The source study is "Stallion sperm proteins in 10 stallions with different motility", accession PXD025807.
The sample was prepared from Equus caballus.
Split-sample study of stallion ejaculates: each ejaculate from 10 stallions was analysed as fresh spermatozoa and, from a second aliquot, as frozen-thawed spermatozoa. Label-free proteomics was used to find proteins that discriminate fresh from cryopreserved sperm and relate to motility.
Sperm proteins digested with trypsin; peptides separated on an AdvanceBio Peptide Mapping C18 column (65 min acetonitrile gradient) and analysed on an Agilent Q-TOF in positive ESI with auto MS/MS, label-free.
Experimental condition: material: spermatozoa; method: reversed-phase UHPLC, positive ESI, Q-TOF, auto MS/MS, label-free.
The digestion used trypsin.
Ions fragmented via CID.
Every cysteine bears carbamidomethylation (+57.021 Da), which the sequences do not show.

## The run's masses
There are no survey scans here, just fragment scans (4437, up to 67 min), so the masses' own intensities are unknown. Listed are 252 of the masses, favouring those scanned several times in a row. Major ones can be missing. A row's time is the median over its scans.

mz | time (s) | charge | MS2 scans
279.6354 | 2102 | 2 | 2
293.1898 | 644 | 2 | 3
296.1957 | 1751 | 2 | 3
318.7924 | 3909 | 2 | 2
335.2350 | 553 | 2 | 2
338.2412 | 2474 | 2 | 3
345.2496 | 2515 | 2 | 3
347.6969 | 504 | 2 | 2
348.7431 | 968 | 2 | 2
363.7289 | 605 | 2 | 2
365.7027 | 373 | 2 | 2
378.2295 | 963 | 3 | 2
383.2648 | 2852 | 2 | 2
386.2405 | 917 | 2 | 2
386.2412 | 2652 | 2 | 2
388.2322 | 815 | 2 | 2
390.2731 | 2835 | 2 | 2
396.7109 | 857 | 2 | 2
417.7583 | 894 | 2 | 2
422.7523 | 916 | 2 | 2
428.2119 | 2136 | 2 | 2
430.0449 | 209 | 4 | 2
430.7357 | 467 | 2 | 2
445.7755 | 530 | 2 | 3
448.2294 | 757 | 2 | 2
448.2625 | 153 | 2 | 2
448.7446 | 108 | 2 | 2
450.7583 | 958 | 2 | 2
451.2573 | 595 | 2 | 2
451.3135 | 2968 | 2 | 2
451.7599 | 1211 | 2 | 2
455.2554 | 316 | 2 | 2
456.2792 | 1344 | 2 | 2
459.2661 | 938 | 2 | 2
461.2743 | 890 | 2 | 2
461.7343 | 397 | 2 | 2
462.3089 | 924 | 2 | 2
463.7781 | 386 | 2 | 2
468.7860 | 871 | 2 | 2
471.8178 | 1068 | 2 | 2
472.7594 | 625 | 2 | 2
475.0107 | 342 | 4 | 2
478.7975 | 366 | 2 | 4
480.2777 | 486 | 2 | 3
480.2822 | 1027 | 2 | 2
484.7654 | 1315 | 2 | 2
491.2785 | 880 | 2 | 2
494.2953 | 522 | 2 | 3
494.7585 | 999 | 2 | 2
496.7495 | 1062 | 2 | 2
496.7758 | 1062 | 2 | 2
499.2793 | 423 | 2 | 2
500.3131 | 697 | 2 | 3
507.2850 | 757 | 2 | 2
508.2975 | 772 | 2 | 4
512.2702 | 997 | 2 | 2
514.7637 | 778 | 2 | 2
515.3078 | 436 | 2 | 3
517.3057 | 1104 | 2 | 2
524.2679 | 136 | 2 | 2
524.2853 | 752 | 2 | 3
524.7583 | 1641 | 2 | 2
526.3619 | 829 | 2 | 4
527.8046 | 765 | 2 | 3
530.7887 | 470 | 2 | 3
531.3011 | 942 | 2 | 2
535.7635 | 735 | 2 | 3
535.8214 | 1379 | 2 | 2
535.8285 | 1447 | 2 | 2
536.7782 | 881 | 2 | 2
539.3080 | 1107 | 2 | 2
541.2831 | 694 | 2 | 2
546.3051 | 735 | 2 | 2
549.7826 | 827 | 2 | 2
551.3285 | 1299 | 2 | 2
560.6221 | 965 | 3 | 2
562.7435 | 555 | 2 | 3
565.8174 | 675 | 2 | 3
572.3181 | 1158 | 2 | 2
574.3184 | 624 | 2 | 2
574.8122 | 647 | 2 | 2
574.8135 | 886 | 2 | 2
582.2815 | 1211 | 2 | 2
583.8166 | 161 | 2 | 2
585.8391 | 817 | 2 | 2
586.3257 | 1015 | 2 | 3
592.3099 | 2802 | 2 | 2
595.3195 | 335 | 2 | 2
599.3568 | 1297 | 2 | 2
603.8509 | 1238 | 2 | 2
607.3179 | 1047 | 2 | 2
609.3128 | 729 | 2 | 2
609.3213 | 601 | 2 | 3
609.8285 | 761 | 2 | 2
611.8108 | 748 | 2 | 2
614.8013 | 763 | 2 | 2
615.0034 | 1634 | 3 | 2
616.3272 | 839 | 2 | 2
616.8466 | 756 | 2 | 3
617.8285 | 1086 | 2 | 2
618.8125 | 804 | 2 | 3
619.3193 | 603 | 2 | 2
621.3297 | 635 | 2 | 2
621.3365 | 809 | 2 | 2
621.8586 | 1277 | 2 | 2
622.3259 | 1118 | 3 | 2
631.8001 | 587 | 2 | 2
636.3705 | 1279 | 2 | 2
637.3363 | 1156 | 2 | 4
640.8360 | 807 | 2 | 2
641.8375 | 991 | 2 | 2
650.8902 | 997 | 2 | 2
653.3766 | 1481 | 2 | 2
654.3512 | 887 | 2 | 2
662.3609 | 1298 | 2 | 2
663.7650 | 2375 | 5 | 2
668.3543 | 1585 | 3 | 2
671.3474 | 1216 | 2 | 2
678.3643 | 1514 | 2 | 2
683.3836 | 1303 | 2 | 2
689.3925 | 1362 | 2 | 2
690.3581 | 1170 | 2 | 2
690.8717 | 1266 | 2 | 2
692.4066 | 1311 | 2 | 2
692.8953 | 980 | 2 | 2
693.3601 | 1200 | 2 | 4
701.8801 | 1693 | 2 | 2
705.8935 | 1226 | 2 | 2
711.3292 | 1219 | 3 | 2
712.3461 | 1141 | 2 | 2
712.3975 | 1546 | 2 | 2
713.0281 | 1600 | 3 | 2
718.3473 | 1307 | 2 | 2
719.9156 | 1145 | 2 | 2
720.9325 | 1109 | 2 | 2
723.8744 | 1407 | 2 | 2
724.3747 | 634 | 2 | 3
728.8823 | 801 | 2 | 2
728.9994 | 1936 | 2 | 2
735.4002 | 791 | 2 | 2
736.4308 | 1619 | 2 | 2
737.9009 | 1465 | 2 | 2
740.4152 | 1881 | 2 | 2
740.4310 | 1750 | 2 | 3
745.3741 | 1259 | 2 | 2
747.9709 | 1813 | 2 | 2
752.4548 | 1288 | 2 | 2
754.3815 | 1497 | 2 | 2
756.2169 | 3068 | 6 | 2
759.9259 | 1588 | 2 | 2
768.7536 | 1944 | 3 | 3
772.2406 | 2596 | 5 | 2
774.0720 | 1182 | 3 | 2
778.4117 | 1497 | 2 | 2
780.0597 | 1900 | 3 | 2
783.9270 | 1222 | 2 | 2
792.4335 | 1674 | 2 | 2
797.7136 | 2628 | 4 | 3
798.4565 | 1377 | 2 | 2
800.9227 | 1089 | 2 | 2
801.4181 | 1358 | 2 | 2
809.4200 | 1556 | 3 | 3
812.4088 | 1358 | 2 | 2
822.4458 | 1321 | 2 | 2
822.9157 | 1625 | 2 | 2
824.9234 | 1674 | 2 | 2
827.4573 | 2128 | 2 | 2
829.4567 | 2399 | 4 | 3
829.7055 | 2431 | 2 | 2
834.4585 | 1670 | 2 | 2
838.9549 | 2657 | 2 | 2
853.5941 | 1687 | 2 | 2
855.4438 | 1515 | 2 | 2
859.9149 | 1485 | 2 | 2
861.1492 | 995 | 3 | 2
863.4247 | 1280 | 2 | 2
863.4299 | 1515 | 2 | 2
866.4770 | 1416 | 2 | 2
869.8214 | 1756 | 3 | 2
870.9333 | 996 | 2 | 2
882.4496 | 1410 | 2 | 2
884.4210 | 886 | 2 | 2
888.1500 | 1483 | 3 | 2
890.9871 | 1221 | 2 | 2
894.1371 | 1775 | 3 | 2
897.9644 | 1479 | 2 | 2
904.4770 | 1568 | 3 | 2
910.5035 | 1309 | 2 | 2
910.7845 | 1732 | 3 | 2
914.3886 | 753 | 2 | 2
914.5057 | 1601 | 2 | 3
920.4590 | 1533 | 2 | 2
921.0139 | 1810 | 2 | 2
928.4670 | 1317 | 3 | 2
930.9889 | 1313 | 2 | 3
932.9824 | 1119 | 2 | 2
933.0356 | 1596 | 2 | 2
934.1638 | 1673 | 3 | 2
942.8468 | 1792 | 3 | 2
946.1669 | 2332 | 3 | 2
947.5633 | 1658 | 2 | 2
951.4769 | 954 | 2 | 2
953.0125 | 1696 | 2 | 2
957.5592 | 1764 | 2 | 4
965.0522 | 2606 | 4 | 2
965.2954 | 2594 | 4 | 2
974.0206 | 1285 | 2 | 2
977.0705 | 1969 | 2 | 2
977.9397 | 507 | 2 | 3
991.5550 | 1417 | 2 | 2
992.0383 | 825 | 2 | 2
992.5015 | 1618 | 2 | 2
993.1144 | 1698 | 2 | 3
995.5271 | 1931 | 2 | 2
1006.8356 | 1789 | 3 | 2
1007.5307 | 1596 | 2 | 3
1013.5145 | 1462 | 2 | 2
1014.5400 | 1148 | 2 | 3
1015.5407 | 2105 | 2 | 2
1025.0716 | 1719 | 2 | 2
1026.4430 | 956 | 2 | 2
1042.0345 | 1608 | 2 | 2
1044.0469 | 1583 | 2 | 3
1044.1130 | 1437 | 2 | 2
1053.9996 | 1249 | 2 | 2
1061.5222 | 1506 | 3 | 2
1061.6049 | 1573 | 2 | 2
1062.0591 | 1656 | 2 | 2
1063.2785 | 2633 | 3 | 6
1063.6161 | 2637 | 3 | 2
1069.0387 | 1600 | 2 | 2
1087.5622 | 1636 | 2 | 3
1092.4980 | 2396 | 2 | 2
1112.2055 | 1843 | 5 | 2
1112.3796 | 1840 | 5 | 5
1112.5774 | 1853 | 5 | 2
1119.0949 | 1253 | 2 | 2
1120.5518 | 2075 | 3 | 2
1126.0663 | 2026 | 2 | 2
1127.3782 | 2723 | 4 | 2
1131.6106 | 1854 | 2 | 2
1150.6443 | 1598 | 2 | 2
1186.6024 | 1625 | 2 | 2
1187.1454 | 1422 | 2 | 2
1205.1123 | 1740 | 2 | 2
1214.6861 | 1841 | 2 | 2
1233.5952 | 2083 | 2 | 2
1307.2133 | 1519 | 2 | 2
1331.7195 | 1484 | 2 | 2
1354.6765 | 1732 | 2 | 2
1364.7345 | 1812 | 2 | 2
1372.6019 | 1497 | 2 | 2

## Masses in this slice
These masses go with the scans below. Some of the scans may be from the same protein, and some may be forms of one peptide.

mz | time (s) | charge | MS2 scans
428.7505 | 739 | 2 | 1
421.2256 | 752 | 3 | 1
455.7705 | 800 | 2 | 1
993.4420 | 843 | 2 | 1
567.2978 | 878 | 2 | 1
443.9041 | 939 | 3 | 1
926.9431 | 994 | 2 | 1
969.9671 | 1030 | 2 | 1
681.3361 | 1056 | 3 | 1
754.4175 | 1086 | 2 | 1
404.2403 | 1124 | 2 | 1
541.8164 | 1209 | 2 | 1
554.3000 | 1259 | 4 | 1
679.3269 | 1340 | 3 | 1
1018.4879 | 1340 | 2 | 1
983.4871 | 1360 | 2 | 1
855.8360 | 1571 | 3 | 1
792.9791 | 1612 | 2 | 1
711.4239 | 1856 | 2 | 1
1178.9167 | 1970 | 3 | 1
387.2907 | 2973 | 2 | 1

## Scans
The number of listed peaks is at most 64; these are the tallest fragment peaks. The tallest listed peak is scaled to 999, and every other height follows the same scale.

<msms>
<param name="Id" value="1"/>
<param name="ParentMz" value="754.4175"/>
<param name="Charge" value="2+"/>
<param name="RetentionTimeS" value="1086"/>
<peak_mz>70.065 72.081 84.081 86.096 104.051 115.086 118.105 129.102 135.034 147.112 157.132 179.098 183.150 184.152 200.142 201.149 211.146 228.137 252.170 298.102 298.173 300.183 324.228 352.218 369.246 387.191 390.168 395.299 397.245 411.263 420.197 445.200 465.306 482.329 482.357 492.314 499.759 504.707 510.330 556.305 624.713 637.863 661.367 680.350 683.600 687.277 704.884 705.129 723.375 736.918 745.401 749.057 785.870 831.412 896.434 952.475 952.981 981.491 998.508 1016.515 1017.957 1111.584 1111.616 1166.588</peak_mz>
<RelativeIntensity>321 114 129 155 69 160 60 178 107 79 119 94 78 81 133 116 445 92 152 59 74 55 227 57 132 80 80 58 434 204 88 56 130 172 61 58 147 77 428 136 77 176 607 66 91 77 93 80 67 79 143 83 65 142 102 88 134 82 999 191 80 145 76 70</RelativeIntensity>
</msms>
Call: VSPLLPANHVTMTK, probability 90%
Annotation: 70.065 (P immonium) | 72.081 (V immonium) | 84.081 (K-NH3 immonium) | 86.096 (L/I immonium) | 104.051 (M immonium) | 129.102 (y1-H2O) | 147.112 (y1) | 183.150 (int. PL-CO) | 211.146 (int. PL) | 298.173 (int. SPL) | 324.228 (int. PLL) | 397.245 (b4) | 411.263 (int. SPLL) | 420.197 (int. PANH) | 492.314 (b5-H2O) | 499.759 (y9²⁺) | 510.330 (b5) | 556.305 (y10²⁺) | 661.367 (y12²⁺) | 704.884 (y13²⁺) | 745.401 (prec-H2O²⁺) | 981.491 (y9-NH3) | 998.508 (y9) | 1111.584 (y10) | 1111.616 (b11-H2O)

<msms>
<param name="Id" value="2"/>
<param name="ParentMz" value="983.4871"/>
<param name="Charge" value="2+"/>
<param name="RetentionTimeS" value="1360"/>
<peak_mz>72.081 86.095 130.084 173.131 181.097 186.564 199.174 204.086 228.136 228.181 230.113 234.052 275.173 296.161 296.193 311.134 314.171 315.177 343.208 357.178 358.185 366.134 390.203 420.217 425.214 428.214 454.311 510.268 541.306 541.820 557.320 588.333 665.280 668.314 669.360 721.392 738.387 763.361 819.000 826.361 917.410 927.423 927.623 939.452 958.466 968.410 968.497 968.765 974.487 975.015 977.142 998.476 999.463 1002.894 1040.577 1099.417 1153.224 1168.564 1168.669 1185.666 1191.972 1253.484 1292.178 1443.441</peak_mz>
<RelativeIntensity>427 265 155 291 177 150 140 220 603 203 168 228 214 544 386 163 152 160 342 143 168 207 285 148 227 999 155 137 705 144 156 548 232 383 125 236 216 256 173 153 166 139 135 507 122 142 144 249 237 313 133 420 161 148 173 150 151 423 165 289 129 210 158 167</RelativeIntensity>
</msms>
Call: VQEAIQEGIASATMFDGAK, probability 99%
Annotation: 72.081 (V immonium) | 86.095 (L/I immonium) | 130.084 (y1-NH3) | 228.136 (b2) | 230.113 (int. ASA) | 275.173 (y3) | 296.161 (int. EAI-H2O) | 314.171 (int. EAI) | 357.178 (b3) | 390.203 (y4) | 428.214 (b4) | 541.306 (b5) | 668.314 (y6) | 669.360 (b6) | 927.423 (y9) | 968.497 (b9) | 974.487 (prec-H2O²⁺) | 998.476 (y10) | 1168.564 (y12)

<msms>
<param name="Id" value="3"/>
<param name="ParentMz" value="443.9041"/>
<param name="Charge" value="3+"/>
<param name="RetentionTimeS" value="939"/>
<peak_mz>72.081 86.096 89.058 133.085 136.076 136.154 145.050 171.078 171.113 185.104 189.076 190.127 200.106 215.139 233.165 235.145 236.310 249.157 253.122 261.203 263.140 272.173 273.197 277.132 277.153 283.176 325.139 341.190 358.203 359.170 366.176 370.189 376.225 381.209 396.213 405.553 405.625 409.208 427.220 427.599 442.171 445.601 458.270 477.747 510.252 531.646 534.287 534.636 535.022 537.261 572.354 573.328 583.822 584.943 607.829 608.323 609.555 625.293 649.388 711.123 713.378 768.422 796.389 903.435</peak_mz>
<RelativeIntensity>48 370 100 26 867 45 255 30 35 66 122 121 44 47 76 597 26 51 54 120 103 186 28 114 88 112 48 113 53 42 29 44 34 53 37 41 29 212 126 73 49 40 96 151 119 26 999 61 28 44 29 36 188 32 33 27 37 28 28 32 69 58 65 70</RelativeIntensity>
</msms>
Call: YVIYAYREPR, probability 98%
Annotation: 72.081 (V immonium) | 86.096 (L/I immonium) | 136.076 (Y immonium) | 235.145 (a2) | 263.140 (b2) | 272.173 (y2) | 376.225 (b3) | 396.213 (y6²⁺) | 477.747 (y7²⁺) | 534.287 (y8²⁺) | 583.822 (y9²⁺)

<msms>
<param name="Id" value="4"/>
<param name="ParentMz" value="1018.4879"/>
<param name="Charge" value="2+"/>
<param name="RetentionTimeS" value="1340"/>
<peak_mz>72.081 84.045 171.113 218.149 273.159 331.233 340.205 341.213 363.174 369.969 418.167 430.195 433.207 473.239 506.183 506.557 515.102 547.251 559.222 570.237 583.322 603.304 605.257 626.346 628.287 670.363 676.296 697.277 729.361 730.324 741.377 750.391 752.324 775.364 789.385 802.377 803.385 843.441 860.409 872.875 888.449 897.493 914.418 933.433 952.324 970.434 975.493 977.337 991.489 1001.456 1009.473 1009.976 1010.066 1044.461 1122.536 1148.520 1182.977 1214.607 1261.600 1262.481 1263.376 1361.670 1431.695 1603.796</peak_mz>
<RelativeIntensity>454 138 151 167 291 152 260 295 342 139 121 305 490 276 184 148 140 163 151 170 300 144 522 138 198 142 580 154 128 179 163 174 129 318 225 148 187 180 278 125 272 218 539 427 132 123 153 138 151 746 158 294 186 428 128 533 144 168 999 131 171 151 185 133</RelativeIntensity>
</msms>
Call: VAFDGDAVLFSDESDHIAK, probability 99%
Annotation: 72.081 (V immonium) | 84.045 (E-H2O immonium) | 171.113 (b2) | 218.149 (y2) | 331.233 (y3) | 433.207 (b4) | 583.322 (y5) | 605.257 (b6) | 670.363 (y6) | 676.296 (b7) | 775.364 (b8) | 802.377 (y15²⁺) | 888.449 (b9) | 914.418 (y8) | 933.433 (y17²⁺) | 1001.456 (y9) | 1009.473 (prec-H2O²⁺) | 1009.976 (prec-NH3²⁺) | 1122.536 (b11) | 1148.520 (y10) | 1261.600 (y11) | 1431.695 (y13)

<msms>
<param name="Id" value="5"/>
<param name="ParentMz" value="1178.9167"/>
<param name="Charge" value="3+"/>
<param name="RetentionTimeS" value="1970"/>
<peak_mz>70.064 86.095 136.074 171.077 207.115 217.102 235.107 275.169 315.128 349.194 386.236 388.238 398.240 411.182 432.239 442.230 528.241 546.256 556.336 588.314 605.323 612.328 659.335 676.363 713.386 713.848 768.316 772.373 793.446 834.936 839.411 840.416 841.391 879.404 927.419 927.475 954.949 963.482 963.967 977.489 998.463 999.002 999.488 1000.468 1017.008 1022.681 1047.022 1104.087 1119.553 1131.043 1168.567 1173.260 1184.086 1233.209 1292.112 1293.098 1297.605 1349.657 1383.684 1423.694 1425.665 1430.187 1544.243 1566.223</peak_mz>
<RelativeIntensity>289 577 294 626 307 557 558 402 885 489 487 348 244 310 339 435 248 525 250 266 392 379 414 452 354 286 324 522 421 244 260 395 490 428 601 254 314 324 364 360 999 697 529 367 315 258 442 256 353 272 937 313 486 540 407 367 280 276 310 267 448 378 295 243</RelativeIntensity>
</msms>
Against scan 2, the neutral mass is about 1568.77 Da heavier. Shared peaks include that scan's y3, y9, y10 and y12.
Call: AYLTNLYLSADSEKVQEAIQEGIASATMFDGAK, probability 90%
Annotation: 86.095 (L/I immonium) | 136.074 (Y immonium) | 207.115 (a2) | 235.107 (b2) | 275.169 (y3) | 315.128 (int. QEG) | 442.230 (int. QEAI) | 546.256 (b5-NH3) | 659.335 (b6-NH3) | 676.363 (b6) | 834.936 (b15²⁺) | 927.419 (y9) | 954.949 (b17-NH3²⁺) | 963.482 (b17²⁺) | 998.463 (y10) | 999.002 (b18²⁺) | 1047.022 (b19-NH3²⁺) | 1119.553 (b20²⁺) | 1168.567 (y12) | 1184.086 (b21²⁺) | 1292.112 (y25²⁺) | 1297.605 (y13) | 1383.684 (b26²⁺) | 1423.694 (b13-H2O) | 1425.665 (y14) | 1430.187 (y27²⁺)

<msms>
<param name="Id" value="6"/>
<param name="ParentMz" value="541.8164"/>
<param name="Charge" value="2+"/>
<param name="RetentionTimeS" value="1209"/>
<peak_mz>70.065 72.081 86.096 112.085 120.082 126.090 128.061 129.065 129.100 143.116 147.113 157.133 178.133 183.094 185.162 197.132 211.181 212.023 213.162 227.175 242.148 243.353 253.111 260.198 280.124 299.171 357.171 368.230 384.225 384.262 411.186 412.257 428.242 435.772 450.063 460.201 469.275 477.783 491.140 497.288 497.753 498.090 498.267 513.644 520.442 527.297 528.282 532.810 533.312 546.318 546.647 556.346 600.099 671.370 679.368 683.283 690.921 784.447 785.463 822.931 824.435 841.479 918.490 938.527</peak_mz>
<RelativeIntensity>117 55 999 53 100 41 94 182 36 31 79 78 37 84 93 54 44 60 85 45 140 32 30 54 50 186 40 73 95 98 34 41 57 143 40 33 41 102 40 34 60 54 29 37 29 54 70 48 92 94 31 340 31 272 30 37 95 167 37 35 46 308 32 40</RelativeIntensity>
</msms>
Call: AGLGLDPQALK, probability 99%
Annotation: 70.065 (P immonium) | 86.096 (L/I immonium) | 129.065 (b2) | 147.113 (y1) | 242.148 (b3) | 260.198 (y2) | 299.171 (b4) | 384.225 (y7-NH3²⁺) | 384.262 (a5) | 412.257 (b5) | 469.275 (y9-NH3²⁺) | 477.783 (y9²⁺) | 497.288 (y10-H2O²⁺) | 532.810 (prec-H2O²⁺) | 556.346 (y5) | 671.370 (y6) | 784.447 (y7) | 824.435 (y8-NH3) | 841.479 (y8) | 918.490 (b10-H2O)

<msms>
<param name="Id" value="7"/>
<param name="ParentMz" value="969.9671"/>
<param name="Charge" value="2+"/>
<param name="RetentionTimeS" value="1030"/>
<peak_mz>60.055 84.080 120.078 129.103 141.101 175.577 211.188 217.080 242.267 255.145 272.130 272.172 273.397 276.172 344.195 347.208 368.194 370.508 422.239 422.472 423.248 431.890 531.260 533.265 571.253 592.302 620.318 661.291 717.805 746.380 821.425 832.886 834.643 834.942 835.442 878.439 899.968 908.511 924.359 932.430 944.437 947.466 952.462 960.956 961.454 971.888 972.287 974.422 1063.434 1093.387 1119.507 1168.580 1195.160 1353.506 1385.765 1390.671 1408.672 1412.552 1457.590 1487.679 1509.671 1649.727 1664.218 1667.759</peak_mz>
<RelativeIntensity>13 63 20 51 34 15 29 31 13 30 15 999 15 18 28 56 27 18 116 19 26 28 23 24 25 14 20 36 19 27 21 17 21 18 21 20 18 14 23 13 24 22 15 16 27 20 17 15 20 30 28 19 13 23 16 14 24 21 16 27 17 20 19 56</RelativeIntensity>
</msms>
Call: FKAGESSLGGEMTISGDPR, probability 85% or something else, probability 15%
Annotation: 84.080 (K-NH3 immonium) | 217.080 (int. ES) | 255.145 (y2-NH3) | 272.172 (y2) | 276.172 (b2) | 347.208 (b3) | 531.260 (y5) | 533.265 (b5) | 960.956 (prec-H2O²⁺) | 961.454 (prec-NH3²⁺) | 1119.507 (y11) | 1390.671 (b14-H2O) | 1408.672 (b14) | 1649.727 (b17-H2O) | 1667.759 (b17)

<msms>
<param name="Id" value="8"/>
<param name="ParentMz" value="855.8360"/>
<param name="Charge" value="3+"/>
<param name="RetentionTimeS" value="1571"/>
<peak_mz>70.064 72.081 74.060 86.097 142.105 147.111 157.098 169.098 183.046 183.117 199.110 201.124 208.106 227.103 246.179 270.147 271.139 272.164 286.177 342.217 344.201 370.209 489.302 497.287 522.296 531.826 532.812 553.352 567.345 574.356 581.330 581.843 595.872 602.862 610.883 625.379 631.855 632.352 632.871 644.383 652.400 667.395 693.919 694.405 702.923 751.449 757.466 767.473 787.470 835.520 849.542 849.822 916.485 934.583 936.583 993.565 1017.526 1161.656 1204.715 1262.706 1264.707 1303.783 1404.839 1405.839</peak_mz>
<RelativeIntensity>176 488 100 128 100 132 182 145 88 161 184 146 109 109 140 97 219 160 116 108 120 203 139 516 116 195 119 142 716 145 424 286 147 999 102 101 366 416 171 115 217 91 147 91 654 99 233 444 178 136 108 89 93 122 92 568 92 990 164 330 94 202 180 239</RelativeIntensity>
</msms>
Call: GVAGALRPLVQAAVTPAPEPPVLDVK, probability 99%
Annotation: 70.064 (P immonium) | 72.081 (V immonium) | 74.060 (y1²⁺) | 86.097 (L/I immonium) | 147.111 (y1) | 157.098 (b2) | 169.098 (int. PA) | 199.110 (int. TP) | 201.124 (int. VT) | 227.103 (int. PE) | 246.179 (y2) | 270.147 (int. TPA) | 271.139 (int. QAA) | 370.209 (int. VQAA) | 497.287 (y9²⁺) | 522.296 (int. PPVLD) | 531.826 (b11²⁺) | 532.812 (y10²⁺) | 567.345 (b12²⁺) | 581.330 (y11²⁺) | 602.862 (b13²⁺) | 625.379 (b7) | 631.855 (y12²⁺) | 632.352 (y12²⁺ 13C) | 652.400 (b14²⁺) | 693.919 (b15-H2O²⁺) | 694.405 (b15-NH3²⁺) | 702.923 (b15²⁺) | 751.449 (b16²⁺) | 767.473 (y7) | 835.520 (b9) | 849.822 (prec-H2O³⁺) | 934.583 (b10) | 993.565 (y9) | 1161.656 (y11) | 1204.715 (b13) | 1262.706 (y12) | 1303.783 (b14) | 1404.839 (b15) | 1405.839 (b15 13C)

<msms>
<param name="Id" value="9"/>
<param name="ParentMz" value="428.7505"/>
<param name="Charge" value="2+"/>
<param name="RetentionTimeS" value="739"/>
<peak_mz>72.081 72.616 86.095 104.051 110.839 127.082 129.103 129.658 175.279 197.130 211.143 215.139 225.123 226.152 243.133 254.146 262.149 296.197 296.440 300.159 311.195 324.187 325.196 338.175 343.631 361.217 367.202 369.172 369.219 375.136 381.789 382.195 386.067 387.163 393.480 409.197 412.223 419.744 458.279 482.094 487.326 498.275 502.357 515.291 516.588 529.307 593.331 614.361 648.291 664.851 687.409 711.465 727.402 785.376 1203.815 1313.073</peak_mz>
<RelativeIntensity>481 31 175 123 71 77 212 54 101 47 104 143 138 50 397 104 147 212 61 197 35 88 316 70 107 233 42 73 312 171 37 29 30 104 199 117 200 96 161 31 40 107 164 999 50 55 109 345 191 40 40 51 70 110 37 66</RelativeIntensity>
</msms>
Call: ELVGPVSR, probability 99%
Annotation: 72.081 (V immonium) | 86.095 (L/I immonium) | 215.139 (a2) | 225.123 (b2-H2O) | 243.133 (b2) | 254.146 (int. VGP) | 262.149 (y2) | 324.187 (b3-H2O) | 361.217 (y3) | 419.744 (prec-H2O²⁺) | 515.291 (y5) | 614.361 (y6)

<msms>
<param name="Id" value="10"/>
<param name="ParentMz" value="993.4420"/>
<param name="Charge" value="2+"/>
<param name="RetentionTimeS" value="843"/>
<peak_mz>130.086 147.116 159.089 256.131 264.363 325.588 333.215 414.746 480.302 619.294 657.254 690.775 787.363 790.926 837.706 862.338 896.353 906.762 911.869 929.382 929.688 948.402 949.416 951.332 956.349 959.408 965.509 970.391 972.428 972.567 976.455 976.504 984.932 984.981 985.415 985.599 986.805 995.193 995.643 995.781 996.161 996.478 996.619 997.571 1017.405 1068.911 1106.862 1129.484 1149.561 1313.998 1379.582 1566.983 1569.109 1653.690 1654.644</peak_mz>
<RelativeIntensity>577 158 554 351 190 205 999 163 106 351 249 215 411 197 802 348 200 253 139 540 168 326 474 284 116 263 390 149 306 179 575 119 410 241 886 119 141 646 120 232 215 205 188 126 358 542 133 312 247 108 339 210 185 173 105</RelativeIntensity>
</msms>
Call: KREEEDDDEAYWSSVK, probability 90%
Annotation: 130.086 (y1-NH3) | 159.089 (W immonium) | 333.215 (y3) | 690.775 (b11²⁺) | 787.363 (b6) | 862.338 (b14-NH3²⁺) | 911.869 (b15-NH3²⁺) | 929.382 (y15²⁺) | 984.932 (prec-NH3²⁺) | 1017.405 (b8) | 1653.690 (b13)

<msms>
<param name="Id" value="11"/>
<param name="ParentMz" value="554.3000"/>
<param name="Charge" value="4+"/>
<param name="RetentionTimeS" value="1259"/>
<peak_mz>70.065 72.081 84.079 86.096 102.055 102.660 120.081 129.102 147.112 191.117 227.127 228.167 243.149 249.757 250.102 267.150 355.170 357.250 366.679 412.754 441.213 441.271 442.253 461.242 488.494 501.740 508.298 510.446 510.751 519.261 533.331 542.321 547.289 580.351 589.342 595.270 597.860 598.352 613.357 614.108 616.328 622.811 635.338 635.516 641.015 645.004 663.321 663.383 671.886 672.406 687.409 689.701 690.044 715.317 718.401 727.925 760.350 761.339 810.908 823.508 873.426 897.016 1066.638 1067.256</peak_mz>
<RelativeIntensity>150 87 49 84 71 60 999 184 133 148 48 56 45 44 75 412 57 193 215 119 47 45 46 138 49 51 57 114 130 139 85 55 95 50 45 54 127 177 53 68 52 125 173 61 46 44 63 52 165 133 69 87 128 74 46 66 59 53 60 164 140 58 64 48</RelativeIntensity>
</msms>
Call: FFQHEALFENKPLAQGPLK, probability 99%
Annotation: 70.065 (P immonium) | 86.096 (L/I immonium) | 102.055 (E immonium) | 120.081 (F immonium) | 129.102 (y1-H2O) | 147.112 (y1) | 267.150 (a2) | 357.250 (y3) | 461.242 (int. EALF) | 501.740 (b8-H2O²⁺) | 510.751 (b8²⁺) | 533.331 (y10²⁺) | 542.321 (y5) | 589.342 (y11-NH3²⁺) | 613.357 (y6) | 689.701 (y18³⁺) | 727.925 (y13²⁺) | 760.350 (b6) | 823.508 (y8) | 873.426 (b7)

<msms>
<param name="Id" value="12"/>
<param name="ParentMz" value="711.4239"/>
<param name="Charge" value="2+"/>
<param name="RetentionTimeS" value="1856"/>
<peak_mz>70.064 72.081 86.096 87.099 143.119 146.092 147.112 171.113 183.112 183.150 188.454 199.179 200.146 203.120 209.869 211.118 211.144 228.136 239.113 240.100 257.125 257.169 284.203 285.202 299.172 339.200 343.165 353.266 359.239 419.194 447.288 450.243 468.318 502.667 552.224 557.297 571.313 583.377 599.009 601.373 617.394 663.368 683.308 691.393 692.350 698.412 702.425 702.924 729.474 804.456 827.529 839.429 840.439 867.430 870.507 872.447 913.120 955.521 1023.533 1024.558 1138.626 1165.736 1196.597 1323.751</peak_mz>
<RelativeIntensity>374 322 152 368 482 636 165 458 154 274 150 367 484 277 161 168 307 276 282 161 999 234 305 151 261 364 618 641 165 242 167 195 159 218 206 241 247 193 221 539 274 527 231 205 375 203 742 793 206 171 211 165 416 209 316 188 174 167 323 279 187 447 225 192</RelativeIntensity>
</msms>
Call: QQPIQLILEAIR, probability 90%
Annotation: 70.064 (P immonium) | 86.096 (L/I immonium) | 239.113 (b2-H2O) | 240.100 (b2-NH3) | 257.125 (b2) | 359.239 (y3) | 450.243 (b4-NH3) | 468.318 (int. IQLI) | 583.377 (y10²⁺) | 601.373 (y5) | 702.425 (prec-H2O²⁺) | 702.924 (prec-NH3²⁺) | 804.456 (b7-NH3) | 827.529 (y7) | 1165.736 (y10)

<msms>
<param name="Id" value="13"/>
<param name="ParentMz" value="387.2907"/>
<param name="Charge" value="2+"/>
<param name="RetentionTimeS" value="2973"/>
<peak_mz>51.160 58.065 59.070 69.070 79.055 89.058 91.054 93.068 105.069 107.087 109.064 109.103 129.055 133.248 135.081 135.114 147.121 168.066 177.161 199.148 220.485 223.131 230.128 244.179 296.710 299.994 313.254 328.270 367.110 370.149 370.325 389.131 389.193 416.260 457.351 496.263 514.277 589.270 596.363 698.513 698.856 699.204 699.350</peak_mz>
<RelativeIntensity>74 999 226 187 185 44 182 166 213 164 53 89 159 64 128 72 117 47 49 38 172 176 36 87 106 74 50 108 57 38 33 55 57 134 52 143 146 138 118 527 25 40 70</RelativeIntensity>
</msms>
Call: unassigned

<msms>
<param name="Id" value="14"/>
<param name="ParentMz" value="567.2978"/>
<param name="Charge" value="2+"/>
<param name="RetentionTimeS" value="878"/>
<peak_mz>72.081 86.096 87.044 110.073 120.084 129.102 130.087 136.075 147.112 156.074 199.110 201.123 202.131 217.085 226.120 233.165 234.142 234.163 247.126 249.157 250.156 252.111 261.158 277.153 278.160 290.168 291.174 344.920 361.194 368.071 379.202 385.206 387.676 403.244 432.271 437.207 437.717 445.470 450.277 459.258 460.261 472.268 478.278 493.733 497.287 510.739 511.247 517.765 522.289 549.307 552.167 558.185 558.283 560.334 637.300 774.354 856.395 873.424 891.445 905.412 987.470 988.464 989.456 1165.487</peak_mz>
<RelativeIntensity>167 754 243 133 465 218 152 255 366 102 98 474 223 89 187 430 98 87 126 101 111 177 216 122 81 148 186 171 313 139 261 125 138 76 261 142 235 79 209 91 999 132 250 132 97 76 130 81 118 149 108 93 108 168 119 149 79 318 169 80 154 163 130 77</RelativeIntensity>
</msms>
Call: LFVHNDFNK, probability 90%
Annotation: 72.081 (V immonium) | 86.096 (L/I immonium) | 110.073 (H immonium) | 129.102 (y1-H2O) | 130.087 (y1-NH3) | 147.112 (y1) | 233.165 (a2) | 261.158 (b2) | 387.676 (y6²⁺) | 437.207 (y7²⁺) | 497.287 (b4) | 510.739 (y8²⁺) | 558.283 (prec-H2O²⁺) | 637.300 (y5) | 774.354 (y6) | 856.395 (b7-NH3) | 873.424 (b7) | 987.470 (b8) | 988.464 (b8 13C)

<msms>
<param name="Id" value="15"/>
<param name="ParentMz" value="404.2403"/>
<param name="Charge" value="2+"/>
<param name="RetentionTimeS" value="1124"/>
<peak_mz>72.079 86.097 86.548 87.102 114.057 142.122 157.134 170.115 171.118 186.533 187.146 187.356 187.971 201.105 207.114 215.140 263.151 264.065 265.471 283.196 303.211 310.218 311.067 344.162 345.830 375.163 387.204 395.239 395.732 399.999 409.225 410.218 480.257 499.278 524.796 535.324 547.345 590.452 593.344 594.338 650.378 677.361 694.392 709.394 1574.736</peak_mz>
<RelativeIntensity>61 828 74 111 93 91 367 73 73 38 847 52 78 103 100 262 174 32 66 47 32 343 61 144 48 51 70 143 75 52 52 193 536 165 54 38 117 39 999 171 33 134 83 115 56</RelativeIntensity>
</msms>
Call: ITIAFSR, probability 35% or LTLAFSR, probability 35% or something else, probability 30%
Annotation (first sequence): 86.097 (L/I immonium) | 87.102 (L/I immonium 13C) | 187.146 (a2) | 215.140 (b2) | 310.218 (b3-H2O) | 395.239 (prec-H2O²⁺) | 395.732 (prec-NH3²⁺) | 409.225 (y3) | 480.257 (y4) | 593.344 (y5) | 677.361 (y6-NH3) | 694.392 (y6)

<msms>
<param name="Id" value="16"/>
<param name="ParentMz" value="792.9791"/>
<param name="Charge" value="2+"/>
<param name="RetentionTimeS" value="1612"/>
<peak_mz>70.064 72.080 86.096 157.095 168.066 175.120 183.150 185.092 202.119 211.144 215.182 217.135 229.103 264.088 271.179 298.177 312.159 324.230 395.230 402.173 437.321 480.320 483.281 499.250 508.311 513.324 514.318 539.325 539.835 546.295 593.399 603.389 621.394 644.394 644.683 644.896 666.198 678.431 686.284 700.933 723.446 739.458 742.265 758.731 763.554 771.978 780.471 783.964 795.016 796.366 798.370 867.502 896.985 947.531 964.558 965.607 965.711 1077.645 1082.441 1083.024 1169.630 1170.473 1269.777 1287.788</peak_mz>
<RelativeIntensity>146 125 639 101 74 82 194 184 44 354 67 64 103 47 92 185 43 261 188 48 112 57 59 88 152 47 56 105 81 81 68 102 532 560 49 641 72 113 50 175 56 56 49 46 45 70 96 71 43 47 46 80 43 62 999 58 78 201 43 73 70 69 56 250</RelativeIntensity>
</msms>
Call: SPLPILPSGPLPQIR, probability 99%
Annotation: 70.064 (P immonium) | 86.096 (L/I immonium) | 157.095 (a2) | 175.120 (y1) | 183.150 (int. PL-CO) | 185.092 (b2) | 211.144 (int. PL) | 271.179 (y2-NH3) | 298.177 (b3) | 324.230 (int. LPI) | 395.230 (b4) | 480.320 (a5) | 508.311 (b5) | 513.324 (y4) | 539.325 (y10²⁺) | 593.399 (a6) | 603.389 (b6-H2O) | 621.394 (b6) | 644.394 (y12²⁺) | 644.896 (y12²⁺ 13C) | 700.933 (y13²⁺) | 723.446 (y6) | 780.471 (y7) | 783.964 (prec-H2O²⁺) | 867.502 (y8) | 947.531 (y9-NH3) | 964.558 (y9) | 1077.645 (y10) | 1269.777 (y12-H2O) | 1287.788 (y12)

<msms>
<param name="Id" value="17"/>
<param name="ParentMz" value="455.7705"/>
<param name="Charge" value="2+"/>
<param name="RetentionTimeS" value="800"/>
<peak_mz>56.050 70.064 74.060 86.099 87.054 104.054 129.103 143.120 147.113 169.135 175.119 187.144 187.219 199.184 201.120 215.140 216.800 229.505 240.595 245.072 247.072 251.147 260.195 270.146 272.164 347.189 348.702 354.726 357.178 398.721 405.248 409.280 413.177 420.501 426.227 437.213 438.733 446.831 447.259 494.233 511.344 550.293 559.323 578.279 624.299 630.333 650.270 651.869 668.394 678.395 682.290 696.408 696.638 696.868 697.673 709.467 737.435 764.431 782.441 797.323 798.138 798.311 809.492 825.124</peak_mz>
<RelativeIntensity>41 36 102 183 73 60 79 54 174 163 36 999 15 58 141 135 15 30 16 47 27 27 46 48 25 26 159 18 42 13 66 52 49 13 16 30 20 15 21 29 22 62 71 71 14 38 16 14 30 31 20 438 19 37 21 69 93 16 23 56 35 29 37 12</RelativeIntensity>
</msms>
Call: TLGEHLIK, probability 95%
Annotation: 74.060 (a1) | 86.099 (L/I immonium) | 129.103 (y1-H2O) | 147.113 (y1) | 187.144 (a2) | 215.140 (b2) | 260.195 (y2) | 272.164 (b3) | 348.702 (y6²⁺) | 405.248 (y7²⁺) | 437.213 (int. LGEH) | 447.259 (prec-NH3²⁺) | 678.395 (y6-H2O) | 696.408 (y6) | 764.431 (b7) | 809.492 (y7)

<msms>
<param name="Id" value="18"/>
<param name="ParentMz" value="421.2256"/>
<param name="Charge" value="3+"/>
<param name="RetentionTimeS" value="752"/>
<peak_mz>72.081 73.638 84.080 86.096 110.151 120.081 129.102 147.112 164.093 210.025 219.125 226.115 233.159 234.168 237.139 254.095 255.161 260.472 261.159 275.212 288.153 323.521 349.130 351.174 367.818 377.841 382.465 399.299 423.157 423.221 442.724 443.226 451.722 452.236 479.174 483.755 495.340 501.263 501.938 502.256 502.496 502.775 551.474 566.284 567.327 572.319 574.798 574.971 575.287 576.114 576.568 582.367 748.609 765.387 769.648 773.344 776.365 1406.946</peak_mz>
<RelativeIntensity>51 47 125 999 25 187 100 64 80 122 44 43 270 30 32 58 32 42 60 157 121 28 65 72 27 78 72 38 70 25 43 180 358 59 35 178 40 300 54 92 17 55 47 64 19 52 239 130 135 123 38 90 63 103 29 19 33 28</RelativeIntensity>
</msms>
Compared with scan 14, this peptide measures about 128.07 Da heavier. Recurring here: that scan's b2 and y1. Shifted by that mass, divided by the ion's charge: that scan's y5 to 765.387 (y6 here), y6²⁺ to 451.722 (y7²⁺ here).
Call: LFVHNDFNKK, probability 90%
Annotation: 72.081 (V immonium) | 84.080 (K-NH3 immonium) | 86.096 (L/I immonium) | 120.081 (F immonium) | 129.102 (y1-H2O) | 147.112 (y1) | 261.159 (b2) | 275.212 (y2) | 351.174 (int. VHN) | 442.724 (y7-H2O²⁺) | 451.722 (y7²⁺) | 501.263 (y8²⁺) | 566.284 (y9-NH3²⁺) | 574.798 (y9²⁺) | 765.387 (y6)

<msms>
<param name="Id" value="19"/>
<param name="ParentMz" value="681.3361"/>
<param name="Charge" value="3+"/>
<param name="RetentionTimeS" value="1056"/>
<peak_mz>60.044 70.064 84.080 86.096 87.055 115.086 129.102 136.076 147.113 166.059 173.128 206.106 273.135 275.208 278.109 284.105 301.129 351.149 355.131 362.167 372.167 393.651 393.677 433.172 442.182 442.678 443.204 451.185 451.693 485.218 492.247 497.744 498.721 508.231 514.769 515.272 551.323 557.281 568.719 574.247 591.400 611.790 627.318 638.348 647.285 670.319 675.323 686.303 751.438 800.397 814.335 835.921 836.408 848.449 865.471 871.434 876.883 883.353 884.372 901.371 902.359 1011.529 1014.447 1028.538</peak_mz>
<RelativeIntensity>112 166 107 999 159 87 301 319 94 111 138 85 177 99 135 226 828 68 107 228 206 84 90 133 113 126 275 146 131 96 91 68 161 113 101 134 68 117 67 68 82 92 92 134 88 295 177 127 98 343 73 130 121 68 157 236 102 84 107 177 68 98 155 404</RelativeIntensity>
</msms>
Call: YHAAPCNSIYNISFEKK, probability 99%
Annotation: 60.044 (S immonium) | 70.064 (P immonium) | 84.080 (K-NH3 immonium) | 86.096 (L/I immonium) | 87.055 (N immonium) | 129.102 (y1-H2O) | 136.076 (Y immonium) | 147.113 (y1) | 273.135 (a2) | 275.208 (y2) | 301.129 (b2) | 372.167 (b3) | 442.182 (b8-H2O²⁺) | 442.678 (b8-NH3²⁺) | 443.204 (b4) | 451.185 (b8²⁺) | 492.247 (int. SFEK) | 498.721 (b9-H2O²⁺) | 514.769 (y8²⁺) | 551.323 (y4) | 638.348 (y5) | 675.323 (prec-H2O³⁺) | 751.438 (y6) | 800.397 (y13²⁺) | 814.335 (b7) | 835.921 (y14²⁺) | 848.449 (y7-NH3) | 865.471 (y7) | 871.434 (y15²⁺) | 883.353 (b8-H2O) | 901.371 (b8) | 1011.529 (y8-NH3) | 1014.447 (b9) | 1028.538 (y8)

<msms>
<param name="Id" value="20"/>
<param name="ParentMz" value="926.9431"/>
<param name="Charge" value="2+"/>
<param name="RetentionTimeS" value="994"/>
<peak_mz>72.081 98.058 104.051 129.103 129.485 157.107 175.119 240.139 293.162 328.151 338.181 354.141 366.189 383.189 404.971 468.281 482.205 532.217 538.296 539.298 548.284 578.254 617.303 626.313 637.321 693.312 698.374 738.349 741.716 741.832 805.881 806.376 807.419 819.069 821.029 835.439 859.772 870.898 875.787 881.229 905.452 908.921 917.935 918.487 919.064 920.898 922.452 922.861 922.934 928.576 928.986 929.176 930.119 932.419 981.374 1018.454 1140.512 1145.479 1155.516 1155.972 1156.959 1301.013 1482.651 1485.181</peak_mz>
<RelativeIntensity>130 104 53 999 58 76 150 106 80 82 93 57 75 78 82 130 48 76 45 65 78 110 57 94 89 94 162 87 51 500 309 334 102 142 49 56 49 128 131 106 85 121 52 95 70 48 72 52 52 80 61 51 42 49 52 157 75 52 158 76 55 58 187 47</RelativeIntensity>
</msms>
Call: LEKPTEHSMMMTVYR, probability 99%
Annotation: 72.081 (V immonium) | 104.051 (M immonium) | 157.107 (y1-H2O) | 175.119 (y1) | 328.151 (int. PTE) | 338.181 (y2) | 354.141 (int. EHS) | 468.281 (b4) | 538.296 (y4) | 578.254 (y9²⁺) | 693.312 (y11²⁺) | 698.374 (b6) | 741.832 (y12²⁺) | 805.881 (y13²⁺) | 806.376 (y13²⁺ 13C) | 835.439 (b7) | 905.452 (b8-NH3) | 917.935 (prec-H2O²⁺) | 922.452 (b8) | 1018.454 (y8) | 1155.516 (y9) | 1482.651 (y12)

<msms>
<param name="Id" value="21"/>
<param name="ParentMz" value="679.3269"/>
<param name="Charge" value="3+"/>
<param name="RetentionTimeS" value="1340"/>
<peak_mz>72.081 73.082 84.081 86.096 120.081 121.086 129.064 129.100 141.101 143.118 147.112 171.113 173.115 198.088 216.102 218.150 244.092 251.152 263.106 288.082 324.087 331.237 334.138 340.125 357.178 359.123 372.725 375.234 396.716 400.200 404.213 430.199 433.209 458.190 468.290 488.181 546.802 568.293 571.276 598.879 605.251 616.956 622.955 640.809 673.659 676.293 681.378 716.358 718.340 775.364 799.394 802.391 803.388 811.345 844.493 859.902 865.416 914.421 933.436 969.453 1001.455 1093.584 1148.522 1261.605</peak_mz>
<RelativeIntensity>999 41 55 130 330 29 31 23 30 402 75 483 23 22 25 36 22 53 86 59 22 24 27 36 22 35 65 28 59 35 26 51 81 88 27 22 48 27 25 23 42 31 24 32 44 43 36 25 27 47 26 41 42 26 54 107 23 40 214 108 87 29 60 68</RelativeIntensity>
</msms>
The same neutral mass as scan 4, in a different charge state and at about the same time. Recurring here: scan 4's y2, y3, y8, y9, y10, y11, y15²⁺ and y17²⁺.
Call: VAFDGDAVLFSDESDHIAK, probability 99%
Annotation: 72.081 (V immonium) | 84.081 (K-NH3 immonium) | 86.096 (L/I immonium) | 120.081 (F immonium) | 121.086 (F immonium 13C) | 143.118 (a2) | 147.112 (y1) | 171.113 (b2) | 218.150 (y2) | 244.092 (int. GDA) | 251.152 (int. HI) | 288.082 (int. DGD) | 331.237 (y3) | 334.138 (int. AFD) | 340.125 (int. SDH) | 359.123 (int. DGDA) | 400.200 (y7²⁺) | 433.209 (b4) | 468.290 (y4) | 605.251 (b6) | 673.659 (prec-NH3³⁺) | 676.293 (b7) | 716.358 (y13²⁺) | 775.364 (b8) | 799.394 (y7) | 802.391 (y15²⁺) | 859.902 (y16²⁺) | 914.421 (y8) | 933.436 (y17²⁺) | 1001.455 (y9) | 1148.522 (y10) | 1261.605 (y11)

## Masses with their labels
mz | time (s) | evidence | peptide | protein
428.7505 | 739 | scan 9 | ELVGPVSR | ACADVL
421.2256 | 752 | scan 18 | LFVHNDFNKK | tryptase (F6UD89)
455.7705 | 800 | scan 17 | TLGEHLIK | AKAP3
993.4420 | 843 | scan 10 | KREEEDDDEAYWSSVK | NT5C1B
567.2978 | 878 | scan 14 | LFVHNDFNK | tryptase (F6UD89)
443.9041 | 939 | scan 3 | YVIYAYREPR | ZPBP
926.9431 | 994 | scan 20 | LEKPTEHSMMMTVYR | tryptase (F6UD89)
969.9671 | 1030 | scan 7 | FKAGESSLGGEMTISGDPR | AKAP3
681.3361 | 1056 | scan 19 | YHAAPCNSIYNISFEKK | ZPBP
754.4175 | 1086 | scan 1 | VSPLLPANHVTMTK | IARS2
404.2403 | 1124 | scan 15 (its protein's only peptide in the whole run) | ITIAFSR (only a guess) | TTC21B, if the peptide is right (rests on one peptide)
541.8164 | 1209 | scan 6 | AGLGLDPQALK | SLC9B1
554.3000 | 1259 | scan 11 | FFQHEALFENKPLAQGPLK | NT5C1B
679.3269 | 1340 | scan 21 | VAFDGDAVLFSDESDHIAK | NT5C1B
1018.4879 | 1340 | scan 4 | VAFDGDAVLFSDESDHIAK | NT5C1B
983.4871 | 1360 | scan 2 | VQEAIQEGIASATMFDGAK | NT5C1B
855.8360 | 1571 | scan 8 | GVAGALRPLVQAAVTPAPEPPVLDVK | UQCRFS1
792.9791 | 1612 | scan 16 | SPLPILPSGPLPQIR | Uncharacterized protein (A0A3Q2KZ83)
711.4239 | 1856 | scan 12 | QQPIQLILEAIR | ZAN
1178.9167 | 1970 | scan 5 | AYLTNLYLSADSEKVQEAIQEGIASATMFDGAK | NT5C1B
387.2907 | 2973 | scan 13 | unlabelled | -

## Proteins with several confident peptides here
- Scans 2, 4, 5, 10, 11 and 21: 5 peptides of 5'-nucleotidase, cytosolic IB (NT5C1B, F7AJ59). These scans cover residues 267-282, 416-448, 459-477 and 484-502 of its 608 residues.
- Scans 3 and 19: 2 peptides of Zona pellucida binding protein (ZPBP, A0A3Q2GWC0). These scans cover residues 291-300 and 309-325 of its 497 residues.
- Scans 7 and 17: 2 peptides of A-kinase anchoring protein 3 (AKAP3, A0A3Q2HIA1). These scans cover residues 68-86 and 459-466 of its 861 residues.
- Scans 14, 18 and 20: 3 peptides of tryptase (LOC100067932, F6UD89). These scans cover residues 112-136 of its 345 residues.